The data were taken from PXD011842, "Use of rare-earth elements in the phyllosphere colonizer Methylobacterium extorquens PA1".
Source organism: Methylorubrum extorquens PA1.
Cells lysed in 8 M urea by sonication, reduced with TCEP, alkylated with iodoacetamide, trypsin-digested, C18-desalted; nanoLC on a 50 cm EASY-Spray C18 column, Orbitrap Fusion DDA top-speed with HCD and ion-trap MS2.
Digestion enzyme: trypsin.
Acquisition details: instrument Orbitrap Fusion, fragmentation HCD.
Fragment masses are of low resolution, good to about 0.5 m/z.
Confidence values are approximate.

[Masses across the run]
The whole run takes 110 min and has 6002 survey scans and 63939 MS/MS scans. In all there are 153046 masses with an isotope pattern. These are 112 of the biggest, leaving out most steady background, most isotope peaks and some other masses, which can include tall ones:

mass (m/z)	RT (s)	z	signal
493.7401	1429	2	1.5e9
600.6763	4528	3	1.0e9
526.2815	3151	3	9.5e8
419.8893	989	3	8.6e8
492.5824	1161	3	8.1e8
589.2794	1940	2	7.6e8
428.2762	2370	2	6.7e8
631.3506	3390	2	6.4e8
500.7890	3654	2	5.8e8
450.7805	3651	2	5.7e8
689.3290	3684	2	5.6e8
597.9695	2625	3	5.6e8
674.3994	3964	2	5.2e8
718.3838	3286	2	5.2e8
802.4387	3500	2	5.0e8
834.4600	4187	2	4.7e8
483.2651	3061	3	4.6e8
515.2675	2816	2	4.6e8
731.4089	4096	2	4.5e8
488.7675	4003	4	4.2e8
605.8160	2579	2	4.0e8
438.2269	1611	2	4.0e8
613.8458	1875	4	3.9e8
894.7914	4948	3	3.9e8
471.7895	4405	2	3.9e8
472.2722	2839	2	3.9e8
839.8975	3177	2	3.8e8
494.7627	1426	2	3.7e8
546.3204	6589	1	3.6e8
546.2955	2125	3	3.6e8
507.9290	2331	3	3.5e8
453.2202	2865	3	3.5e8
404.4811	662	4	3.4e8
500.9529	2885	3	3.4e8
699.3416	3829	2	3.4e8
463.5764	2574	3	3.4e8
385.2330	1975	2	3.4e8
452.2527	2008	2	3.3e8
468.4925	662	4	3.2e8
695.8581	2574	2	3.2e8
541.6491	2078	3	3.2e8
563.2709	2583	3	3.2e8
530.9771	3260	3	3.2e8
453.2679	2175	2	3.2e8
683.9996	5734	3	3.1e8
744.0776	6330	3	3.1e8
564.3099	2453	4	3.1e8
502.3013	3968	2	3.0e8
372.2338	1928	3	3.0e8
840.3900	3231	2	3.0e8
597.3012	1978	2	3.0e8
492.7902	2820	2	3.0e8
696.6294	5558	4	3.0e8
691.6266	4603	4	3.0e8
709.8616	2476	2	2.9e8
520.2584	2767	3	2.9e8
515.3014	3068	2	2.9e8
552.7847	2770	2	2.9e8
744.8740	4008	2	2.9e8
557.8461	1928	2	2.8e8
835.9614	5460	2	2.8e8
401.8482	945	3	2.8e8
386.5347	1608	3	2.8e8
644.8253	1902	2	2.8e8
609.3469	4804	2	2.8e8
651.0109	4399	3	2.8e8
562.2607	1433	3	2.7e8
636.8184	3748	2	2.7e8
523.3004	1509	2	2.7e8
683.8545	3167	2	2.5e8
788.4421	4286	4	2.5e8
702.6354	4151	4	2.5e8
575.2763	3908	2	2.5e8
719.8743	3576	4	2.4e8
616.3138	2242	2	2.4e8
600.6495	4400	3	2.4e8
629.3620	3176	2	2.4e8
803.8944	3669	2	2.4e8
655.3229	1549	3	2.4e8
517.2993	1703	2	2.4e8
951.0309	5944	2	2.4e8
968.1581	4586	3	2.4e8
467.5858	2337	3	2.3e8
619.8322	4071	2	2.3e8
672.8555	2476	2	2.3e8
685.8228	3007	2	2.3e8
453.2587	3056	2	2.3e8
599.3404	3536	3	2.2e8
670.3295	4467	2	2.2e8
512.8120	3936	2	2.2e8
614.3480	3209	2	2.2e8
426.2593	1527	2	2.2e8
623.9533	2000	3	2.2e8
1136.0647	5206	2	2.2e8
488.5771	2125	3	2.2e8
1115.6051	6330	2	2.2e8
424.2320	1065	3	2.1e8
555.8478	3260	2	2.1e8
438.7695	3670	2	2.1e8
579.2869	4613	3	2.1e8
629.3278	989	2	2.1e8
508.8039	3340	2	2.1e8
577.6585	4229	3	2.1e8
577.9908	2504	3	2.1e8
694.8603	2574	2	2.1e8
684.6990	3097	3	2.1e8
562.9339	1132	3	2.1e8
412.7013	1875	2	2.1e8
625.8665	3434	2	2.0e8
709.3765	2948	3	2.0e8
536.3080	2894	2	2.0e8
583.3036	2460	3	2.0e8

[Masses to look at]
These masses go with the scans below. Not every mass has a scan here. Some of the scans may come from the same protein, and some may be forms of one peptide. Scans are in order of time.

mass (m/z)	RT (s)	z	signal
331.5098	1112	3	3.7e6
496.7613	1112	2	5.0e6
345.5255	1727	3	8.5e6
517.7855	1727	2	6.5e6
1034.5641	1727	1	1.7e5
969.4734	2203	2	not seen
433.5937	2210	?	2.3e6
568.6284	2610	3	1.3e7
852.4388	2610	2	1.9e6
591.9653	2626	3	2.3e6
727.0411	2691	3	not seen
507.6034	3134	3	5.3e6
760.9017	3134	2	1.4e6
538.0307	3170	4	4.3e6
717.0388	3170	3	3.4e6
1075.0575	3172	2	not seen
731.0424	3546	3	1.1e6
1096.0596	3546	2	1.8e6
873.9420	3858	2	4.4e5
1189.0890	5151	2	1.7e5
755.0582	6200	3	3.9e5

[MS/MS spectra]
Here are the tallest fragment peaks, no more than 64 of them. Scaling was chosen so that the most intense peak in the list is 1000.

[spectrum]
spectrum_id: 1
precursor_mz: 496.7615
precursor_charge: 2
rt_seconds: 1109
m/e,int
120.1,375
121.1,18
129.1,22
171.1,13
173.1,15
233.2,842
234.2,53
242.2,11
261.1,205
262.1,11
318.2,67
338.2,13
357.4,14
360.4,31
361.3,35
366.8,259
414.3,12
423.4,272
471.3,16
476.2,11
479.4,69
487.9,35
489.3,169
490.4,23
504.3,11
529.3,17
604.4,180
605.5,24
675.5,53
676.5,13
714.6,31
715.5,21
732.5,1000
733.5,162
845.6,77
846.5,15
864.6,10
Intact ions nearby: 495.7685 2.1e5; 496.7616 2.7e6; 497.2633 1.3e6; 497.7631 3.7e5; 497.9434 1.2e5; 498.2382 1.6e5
Rank 1: FLGADERGK [99%]
Assignments: {"233.2": "a2", "261.1": "b2", "318.2": "b3", "360.4": "y3", "361.3": "a4", "366.8": "y7²⁺", "423.4": "y8²⁺", "487.9": "precursor-H2O²⁺", "489.3": "y4", "490.4": "y4 M+1", "504.3": "b5", "604.4": "y5", "675.5": "y6", "676.5": "y6 M+1", "714.6": "y7-H2O", "732.5": "y7", "733.5": "y7 M+1", "845.6": "y8"}

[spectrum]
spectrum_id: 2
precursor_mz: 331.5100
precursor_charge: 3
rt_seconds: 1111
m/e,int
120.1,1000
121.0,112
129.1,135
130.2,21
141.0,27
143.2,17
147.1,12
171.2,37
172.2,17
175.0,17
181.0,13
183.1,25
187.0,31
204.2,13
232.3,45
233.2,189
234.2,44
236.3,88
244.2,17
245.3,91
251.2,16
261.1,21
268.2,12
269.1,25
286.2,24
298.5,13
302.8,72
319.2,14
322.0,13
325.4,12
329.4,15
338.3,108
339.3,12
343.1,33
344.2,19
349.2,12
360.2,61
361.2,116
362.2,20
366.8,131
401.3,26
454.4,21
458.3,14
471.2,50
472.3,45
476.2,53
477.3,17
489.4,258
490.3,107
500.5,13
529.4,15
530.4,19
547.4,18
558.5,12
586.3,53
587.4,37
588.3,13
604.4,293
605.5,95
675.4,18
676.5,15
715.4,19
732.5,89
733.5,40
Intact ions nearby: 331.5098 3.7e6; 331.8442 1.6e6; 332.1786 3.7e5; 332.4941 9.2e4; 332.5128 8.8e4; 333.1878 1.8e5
The same neutral mass as scan 1, at another charge and at about the same time. Recurring here: that scan's b2, y3, y4, y5, y7 and y7²⁺.
Rank 1: FLGADERGK [99%]
Assignments: {"120.1": "F immonium", "129.1": "y1-H2O", "233.2": "a2", "236.3": "y4-H2O²⁺", "245.3": "y4²⁺ or y7³⁺", "261.1": "b2", "302.8": "y5²⁺", "338.3": "y6²⁺", "360.2": "y3", "366.8": "y7²⁺", "489.4": "y4", "490.3": "y4 M+1", "604.4": "y5", "605.5": "y5 M+1", "732.5": "y7", "733.5": "y7 M+1"}

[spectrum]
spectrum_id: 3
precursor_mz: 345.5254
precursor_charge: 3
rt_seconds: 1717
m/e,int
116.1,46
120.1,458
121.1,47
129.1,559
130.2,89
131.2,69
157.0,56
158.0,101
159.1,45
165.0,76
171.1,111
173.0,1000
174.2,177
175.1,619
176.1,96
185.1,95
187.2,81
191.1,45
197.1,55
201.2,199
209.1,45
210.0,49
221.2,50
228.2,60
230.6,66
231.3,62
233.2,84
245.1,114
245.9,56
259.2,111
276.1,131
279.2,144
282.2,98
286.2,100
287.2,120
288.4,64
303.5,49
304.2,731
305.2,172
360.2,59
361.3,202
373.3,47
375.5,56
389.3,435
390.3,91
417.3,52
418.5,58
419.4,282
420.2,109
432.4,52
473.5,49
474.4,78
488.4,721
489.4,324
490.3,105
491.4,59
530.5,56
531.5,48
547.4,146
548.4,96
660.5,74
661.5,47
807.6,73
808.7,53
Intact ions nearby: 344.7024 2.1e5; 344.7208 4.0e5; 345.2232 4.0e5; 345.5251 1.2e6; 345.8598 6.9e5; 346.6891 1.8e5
Rank 1: VKFLGADER [99%]
Assignments: {"120.1": "F immonium", "175.1": "y1", "228.2": "b2", "245.1": "b4²⁺", "286.2": "y2-H2O", "287.2": "y2-NH3", "304.2": "y2", "375.5": "b3", "419.4": "y3", "420.2": "y3 M+1", "488.4": "b4", "489.4": "b4 M+1", "547.4": "y5", "660.5": "y6", "807.6": "y7"}

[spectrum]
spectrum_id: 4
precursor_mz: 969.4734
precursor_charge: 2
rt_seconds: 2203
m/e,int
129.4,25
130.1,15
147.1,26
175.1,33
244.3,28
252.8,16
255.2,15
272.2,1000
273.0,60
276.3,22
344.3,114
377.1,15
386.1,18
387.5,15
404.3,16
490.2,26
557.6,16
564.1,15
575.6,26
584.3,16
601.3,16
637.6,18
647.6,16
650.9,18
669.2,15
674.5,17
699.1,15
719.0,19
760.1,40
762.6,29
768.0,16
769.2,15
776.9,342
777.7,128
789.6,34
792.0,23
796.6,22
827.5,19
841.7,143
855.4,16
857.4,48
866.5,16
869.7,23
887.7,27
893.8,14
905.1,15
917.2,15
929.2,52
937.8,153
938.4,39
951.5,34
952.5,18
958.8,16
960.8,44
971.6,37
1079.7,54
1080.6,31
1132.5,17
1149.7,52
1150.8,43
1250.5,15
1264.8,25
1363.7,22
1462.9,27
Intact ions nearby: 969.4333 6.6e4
Rank 1: LSM[Oxidation]KVVDQETGEDLTEK [90%]
Assignments: {"129.4": "y1-H2O", "147.1": "y1", "276.3": "y2", "490.2": "y4", "789.6": "b7", "869.7": "y15²⁺", "960.8": "precursor-H2O²⁺", "1149.7": "y10", "1150.8": "y10 M+1", "1264.8": "y11", "1363.7": "y12", "1462.9": "y13"}

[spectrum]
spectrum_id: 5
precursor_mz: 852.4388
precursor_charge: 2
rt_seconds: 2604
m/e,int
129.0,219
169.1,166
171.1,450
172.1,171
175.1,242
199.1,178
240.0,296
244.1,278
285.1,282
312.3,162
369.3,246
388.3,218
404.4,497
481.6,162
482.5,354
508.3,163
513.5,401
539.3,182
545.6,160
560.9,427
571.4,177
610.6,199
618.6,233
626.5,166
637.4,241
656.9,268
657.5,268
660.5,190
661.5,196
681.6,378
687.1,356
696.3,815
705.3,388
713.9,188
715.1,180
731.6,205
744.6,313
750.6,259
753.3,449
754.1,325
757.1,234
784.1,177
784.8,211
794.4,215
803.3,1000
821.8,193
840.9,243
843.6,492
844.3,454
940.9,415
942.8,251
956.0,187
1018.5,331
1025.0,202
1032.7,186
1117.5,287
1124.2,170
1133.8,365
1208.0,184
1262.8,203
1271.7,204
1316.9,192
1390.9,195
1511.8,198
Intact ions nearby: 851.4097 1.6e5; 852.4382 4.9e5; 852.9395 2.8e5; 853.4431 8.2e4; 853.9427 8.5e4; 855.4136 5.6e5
Rank 1: VVDQETGEDLTEKLK [99%]
Assignments: {"129.0": "y1-H2O", "171.1": "a2", "199.1": "b2", "388.3": "y3", "571.4": "b5", "618.6": "y5", "696.3": "y12²⁺", "731.6": "y6", "753.3": "y13²⁺", "803.3": "y14²⁺", "843.6": "precursor-H2O²⁺", "844.3": "precursor-NH3²⁺", "1032.7": "y9", "1133.8": "y10", "1262.8": "y11", "1390.9": "y12"}

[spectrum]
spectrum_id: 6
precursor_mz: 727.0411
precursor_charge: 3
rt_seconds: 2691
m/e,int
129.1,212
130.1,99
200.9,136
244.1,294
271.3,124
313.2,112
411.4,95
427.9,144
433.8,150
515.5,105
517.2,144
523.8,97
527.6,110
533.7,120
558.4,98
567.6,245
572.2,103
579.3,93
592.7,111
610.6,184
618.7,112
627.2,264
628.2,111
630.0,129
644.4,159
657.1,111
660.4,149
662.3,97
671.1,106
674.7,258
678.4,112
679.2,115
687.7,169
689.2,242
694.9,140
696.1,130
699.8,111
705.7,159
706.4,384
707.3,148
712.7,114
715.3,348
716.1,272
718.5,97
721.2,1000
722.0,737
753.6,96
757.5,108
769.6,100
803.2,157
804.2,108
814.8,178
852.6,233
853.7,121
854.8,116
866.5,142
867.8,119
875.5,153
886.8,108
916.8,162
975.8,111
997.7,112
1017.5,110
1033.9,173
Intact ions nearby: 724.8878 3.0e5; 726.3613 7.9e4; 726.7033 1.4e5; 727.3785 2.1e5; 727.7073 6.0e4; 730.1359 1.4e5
Rank 1: LSM[Oxidation]KVVDQETGEDLTEKLK [65%]
Assignments: {"129.1": "y1-H2O", "517.2": "y4", "523.8": "b9²⁺", "558.4": "b5-NH3 or y10-H2O²⁺", "567.6": "y10²⁺", "721.2": "precursor-H2O³⁺", "753.6": "y13²⁺", "803.2": "y14²⁺", "852.6": "y15²⁺", "916.8": "y16²⁺", "1033.9": "y18²⁺"}

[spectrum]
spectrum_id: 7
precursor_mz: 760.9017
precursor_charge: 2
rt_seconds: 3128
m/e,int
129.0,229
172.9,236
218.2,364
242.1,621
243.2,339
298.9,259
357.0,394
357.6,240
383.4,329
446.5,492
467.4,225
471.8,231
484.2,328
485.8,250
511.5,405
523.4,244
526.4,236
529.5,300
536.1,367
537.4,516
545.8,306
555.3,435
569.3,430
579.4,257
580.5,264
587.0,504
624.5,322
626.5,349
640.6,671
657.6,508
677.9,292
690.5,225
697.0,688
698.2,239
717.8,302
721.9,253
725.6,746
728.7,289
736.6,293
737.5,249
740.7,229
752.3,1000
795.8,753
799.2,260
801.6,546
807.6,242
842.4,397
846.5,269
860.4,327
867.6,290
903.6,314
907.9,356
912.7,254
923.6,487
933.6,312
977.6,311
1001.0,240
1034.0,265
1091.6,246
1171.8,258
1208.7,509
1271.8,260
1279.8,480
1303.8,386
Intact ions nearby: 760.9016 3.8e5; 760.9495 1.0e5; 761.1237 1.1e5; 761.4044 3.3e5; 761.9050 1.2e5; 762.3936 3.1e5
Rank 1: AGIAGDIKDVYAEAK [99%]
Assignments: {"129.0": "b2", "218.2": "y2", "467.4": "b6-H2O", "580.5": "b7-H2O", "640.6": "y12²⁺", "697.0": "y13²⁺", "725.6": "y14²⁺", "752.3": "precursor-H2O²⁺", "923.6": "y8", "1208.7": "y11", "1279.8": "y12", "1303.8": "b13"}

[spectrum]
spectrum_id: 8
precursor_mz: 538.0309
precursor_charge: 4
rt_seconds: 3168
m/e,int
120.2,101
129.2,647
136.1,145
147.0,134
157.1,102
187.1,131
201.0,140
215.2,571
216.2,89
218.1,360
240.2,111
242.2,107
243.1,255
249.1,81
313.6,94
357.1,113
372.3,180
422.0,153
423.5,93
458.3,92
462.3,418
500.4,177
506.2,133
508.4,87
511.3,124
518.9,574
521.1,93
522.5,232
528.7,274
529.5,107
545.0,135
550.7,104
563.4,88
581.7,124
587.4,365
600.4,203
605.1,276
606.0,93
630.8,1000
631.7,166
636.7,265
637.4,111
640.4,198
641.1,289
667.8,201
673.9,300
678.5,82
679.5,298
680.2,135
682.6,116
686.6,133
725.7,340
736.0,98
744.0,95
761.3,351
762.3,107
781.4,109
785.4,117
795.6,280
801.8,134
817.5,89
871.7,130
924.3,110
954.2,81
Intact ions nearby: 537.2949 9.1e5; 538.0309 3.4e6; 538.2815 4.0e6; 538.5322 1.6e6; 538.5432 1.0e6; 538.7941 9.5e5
Relative to scan 7, this peptide measures about 628.31 Da heavier. The peaks in common include scan 7's y2, y12²⁺ and y14²⁺.
Rank 1: LEEEKAGIAGDIKDVYAEAK [99%]
Assignments: {"129.2": "y1-H2O", "136.1": "Y immonium", "147.0": "y1", "215.2": "a2", "218.1": "y2", "243.1": "b2", "372.3": "b3", "518.9": "y9²⁺", "563.4": "y5-H2O", "605.1": "y11²⁺ or b12-H2O²⁺", "640.4": "y12²⁺", "725.7": "y14²⁺", "761.3": "y15²⁺", "795.6": "y7", "954.2": "y18²⁺"}

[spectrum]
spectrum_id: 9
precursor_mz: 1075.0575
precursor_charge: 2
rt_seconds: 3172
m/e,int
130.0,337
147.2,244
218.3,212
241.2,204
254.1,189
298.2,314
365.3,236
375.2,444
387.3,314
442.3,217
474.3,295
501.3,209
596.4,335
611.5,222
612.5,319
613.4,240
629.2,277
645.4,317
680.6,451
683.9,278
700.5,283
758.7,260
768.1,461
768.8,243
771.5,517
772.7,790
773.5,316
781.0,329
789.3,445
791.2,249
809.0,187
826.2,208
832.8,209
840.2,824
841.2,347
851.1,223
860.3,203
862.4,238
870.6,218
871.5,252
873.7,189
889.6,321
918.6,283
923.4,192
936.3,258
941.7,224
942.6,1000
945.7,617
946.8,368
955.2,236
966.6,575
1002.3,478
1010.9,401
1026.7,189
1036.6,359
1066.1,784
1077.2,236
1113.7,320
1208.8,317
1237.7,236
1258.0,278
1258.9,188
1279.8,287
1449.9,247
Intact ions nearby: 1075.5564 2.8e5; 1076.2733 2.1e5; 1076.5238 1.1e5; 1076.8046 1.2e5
Against scan 7, the neutral mass is about 628.31 Da heavier. Shared peaks include that scan's y2, y11 and y12.
Rank 1: LEEEKAGIAGDIKDVYAEAK [99%]
Assignments: {"147.2": "y1", "218.3": "y2", "501.3": "b4", "611.5": "b5-H2O", "612.5": "b5-NH3", "629.2": "b5", "680.6": "y6", "700.5": "b6", "870.6": "b8", "889.6": "y17²⁺", "923.4": "y8 or b9-H2O", "941.7": "b9", "966.6": "b18²⁺", "1002.3": "b19²⁺", "1036.6": "y9", "1066.1": "precursor-H2O²⁺", "1113.7": "b11", "1208.8": "y11", "1279.8": "y12", "1449.9": "y14"}

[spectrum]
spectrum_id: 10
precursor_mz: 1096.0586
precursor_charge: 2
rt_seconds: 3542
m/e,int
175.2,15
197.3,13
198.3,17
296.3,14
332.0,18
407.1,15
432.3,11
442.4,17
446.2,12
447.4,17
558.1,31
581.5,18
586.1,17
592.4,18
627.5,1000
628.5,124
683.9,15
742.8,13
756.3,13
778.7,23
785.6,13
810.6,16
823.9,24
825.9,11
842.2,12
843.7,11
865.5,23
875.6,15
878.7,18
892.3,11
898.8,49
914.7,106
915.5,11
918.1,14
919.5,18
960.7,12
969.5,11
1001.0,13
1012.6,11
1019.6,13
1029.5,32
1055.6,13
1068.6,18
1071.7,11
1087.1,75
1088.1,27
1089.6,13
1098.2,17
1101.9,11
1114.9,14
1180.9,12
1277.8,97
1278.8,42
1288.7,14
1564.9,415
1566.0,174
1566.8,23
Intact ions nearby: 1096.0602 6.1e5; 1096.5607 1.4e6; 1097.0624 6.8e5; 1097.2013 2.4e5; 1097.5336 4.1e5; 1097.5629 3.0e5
Rank 1: [Gln->pyro-Glu]-QQPVRGEGTLIDTADPGVQAR [90%]
Assignments: {"175.2": "y1", "627.5": "y6", "914.7": "y9", "1029.5": "y10", "1087.1": "precursor-H2O²⁺", "1277.8": "b12", "1278.8": "b12 M+1", "1564.9": "b15", "1566.0": "b15 M+1"}

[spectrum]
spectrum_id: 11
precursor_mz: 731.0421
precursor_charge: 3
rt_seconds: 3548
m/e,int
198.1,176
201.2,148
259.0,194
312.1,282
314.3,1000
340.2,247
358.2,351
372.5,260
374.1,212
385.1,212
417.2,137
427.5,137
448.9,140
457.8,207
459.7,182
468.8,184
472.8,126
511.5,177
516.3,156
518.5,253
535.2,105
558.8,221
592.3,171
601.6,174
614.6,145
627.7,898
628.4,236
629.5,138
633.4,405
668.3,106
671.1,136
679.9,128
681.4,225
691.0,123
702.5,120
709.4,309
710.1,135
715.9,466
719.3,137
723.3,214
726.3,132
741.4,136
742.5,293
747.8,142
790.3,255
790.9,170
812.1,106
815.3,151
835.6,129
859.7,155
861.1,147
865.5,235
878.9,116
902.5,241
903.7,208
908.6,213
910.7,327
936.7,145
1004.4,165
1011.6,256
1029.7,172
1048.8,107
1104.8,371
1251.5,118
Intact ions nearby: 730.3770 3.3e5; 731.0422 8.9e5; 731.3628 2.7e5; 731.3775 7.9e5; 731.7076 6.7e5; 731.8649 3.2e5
Rank 1: [Gln->pyro-Glu]-QQPVRGEGTLIDTADPGVQAR [98%]
Assignments: {"314.3": "y6²⁺", "468.8": "b9²⁺", "592.3": "b5", "627.7": "y6", "628.4": "y12²⁺", "742.5": "y7", "835.6": "b8", "878.9": "y17²⁺", "936.7": "b9", "1029.7": "y10"}

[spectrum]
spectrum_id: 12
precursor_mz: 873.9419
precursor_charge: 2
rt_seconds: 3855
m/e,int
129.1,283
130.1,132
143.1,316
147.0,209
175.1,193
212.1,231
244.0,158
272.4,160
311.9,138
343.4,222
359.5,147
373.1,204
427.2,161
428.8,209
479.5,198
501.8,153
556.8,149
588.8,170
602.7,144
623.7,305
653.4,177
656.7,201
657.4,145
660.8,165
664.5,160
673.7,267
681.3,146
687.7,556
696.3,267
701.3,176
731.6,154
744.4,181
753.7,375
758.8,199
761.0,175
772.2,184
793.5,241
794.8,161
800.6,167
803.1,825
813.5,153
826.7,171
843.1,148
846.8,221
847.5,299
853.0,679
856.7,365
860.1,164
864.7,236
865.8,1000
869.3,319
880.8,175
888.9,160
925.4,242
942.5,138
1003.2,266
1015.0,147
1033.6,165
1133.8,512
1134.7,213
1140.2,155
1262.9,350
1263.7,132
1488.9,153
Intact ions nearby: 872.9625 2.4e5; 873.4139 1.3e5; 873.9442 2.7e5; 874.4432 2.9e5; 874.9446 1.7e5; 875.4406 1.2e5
Against scan 5, the neutral mass is about 43.01 Da heavier. Recurring here: that scan's y6, y10, y11, y12²⁺, y13²⁺ and y14²⁺.
Rank 1: [Carbamyl]-VVDQETGEDLTEKLK [80%]
Assignments: {"143.1": "b1", "696.3": "y12²⁺", "731.6": "y6", "753.7": "y13²⁺", "803.1": "y14²⁺", "846.8": "y7", "1133.8": "y10", "1134.7": "y10 M+1", "1262.9": "y11", "1488.9": "y13-NH3"}

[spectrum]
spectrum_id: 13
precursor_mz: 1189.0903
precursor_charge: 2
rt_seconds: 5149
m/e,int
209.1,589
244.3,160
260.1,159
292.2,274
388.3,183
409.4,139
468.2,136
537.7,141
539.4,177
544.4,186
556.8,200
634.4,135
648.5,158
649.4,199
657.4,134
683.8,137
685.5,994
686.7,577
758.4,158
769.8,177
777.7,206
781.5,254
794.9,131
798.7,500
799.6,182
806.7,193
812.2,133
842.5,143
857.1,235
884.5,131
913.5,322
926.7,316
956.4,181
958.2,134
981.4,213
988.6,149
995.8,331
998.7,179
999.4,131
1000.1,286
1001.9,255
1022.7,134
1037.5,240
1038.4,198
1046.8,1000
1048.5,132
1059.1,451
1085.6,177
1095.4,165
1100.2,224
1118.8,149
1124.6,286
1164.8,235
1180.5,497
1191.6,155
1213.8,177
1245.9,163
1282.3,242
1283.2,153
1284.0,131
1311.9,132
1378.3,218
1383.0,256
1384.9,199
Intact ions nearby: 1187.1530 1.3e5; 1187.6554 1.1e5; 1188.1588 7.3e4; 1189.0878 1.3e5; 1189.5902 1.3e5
Rank 1: HAAEQEDDVAVDLWIPSLSGPK [90%]
Assignments: {"209.1": "b2", "244.3": "y2", "388.3": "y4", "409.4": "b4", "648.5": "b6-H2O", "649.4": "b6-NH3", "685.5": "y7", "781.5": "b7", "798.7": "y8", "799.6": "y8 M+1", "995.8": "b18²⁺ or b9", "1048.5": "b10-H2O", "1180.5": "precursor-H2O²⁺", "1311.9": "y12", "1383.0": "y13"}

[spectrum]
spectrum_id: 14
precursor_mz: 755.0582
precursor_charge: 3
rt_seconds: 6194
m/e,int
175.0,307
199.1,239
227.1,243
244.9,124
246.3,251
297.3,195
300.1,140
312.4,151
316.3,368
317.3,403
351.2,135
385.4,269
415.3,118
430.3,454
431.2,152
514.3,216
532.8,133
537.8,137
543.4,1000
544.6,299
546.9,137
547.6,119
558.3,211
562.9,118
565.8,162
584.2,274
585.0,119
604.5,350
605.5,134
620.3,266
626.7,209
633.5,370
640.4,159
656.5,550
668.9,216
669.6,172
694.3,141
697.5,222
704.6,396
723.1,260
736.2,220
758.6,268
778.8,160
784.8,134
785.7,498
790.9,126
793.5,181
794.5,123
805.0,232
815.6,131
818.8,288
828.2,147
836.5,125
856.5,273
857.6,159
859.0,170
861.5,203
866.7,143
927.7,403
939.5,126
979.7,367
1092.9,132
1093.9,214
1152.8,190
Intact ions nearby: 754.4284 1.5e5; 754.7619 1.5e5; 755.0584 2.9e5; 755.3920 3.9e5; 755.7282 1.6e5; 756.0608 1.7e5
Rank 1: ELEHAAAADAIDEAAELIIAAR [99%]
Assignments: {"175.0": "y1", "246.3": "y2", "317.3": "y3", "430.3": "y4", "431.2": "y4 M+1", "537.8": "b11-H2O²⁺", "543.4": "y5", "544.6": "y5 M+1", "546.9": "b11²⁺", "604.5": "b12²⁺", "656.5": "y6", "668.9": "b13²⁺", "704.6": "b14²⁺", "736.2": "y14²⁺", "785.7": "y7", "793.5": "b8", "856.5": "y8", "857.6": "y8 M+1", "927.7": "y9", "979.7": "b10"}

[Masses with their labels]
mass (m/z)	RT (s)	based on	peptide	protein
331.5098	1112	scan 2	FLGADERGK	pnp
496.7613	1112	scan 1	FLGADERGK	pnp
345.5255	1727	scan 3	VKFLGADER	pnp
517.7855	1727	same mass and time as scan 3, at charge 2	VKFLGADER	pnp
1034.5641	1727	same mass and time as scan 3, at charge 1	VKFLGADER	pnp
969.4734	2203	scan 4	LSM[Oxidation]KVVDQETGEDLTEK	pnp
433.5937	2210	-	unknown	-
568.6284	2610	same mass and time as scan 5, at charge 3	VVDQETGEDLTEKLK	pnp
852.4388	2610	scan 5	VVDQETGEDLTEKLK	pnp
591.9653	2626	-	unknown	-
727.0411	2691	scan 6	LSM[Oxidation]KVVDQETGEDLTEKLK (uncertain)	pnp, if the peptide is right
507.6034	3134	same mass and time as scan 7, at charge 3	AGIAGDIKDVYAEAK	UPF0335 protein BK022_24425 (A0A1S1P472)
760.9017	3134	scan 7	AGIAGDIKDVYAEAK	UPF0335 protein BK022_24425 (A0A1S1P472)
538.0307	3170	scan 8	LEEEKAGIAGDIKDVYAEAK	UPF0335 protein BK022_24425 (A0A1S1P472)
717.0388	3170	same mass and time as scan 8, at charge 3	LEEEKAGIAGDIKDVYAEAK	UPF0335 protein BK022_24425 (A0A1S1P472)
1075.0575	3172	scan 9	LEEEKAGIAGDIKDVYAEAK	UPF0335 protein BK022_24425 (A0A1S1P472)
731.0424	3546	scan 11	[Gln->pyro-Glu]-QQPVRGEGTLIDTADPGVQAR	Uncharacterized protein (A0A2N9AJ85)
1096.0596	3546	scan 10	[Gln->pyro-Glu]-QQPVRGEGTLIDTADPGVQAR	Uncharacterized protein (A0A2N9AJ85)
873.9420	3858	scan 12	[Carbamyl]-VVDQETGEDLTEKLK (uncertain)	pnp, if the peptide is right
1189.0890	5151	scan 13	HAAEQEDDVAVDLWIPSLSGPK	Uncharacterized protein (A0A2N9AJ85)
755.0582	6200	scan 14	ELEHAAAADAIDEAAELIIAAR	Uncharacterized protein (A0A2N9AJ85)

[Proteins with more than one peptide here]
- Scans 1, 2, 3, 4 and 5: 4 peptides of Polyribonucleotide nucleotidyltransferase (pnp, A9W8P8, Methylorubrum extorquens). These scans cover residues 675-685 and 688-706 of its 745 residues. Scans 6 and 12 may belong here too.
- Scans 7, 8 and 9: 2 peptides of UPF0335 protein BK022_24425 (BK022_24425, A0A1S1P472, Methylorubrum extorquens). These scans cover residues 29-48 of its 88 residues.
- Scans 10, 11, 13 and 14: 3 peptides of Uncharacterized protein (TK0001_0799, A0A2N9AJ85, Methylorubrum extorquens). These scans cover residues 63-84, 99-119 and 123-144 of its 182 residues.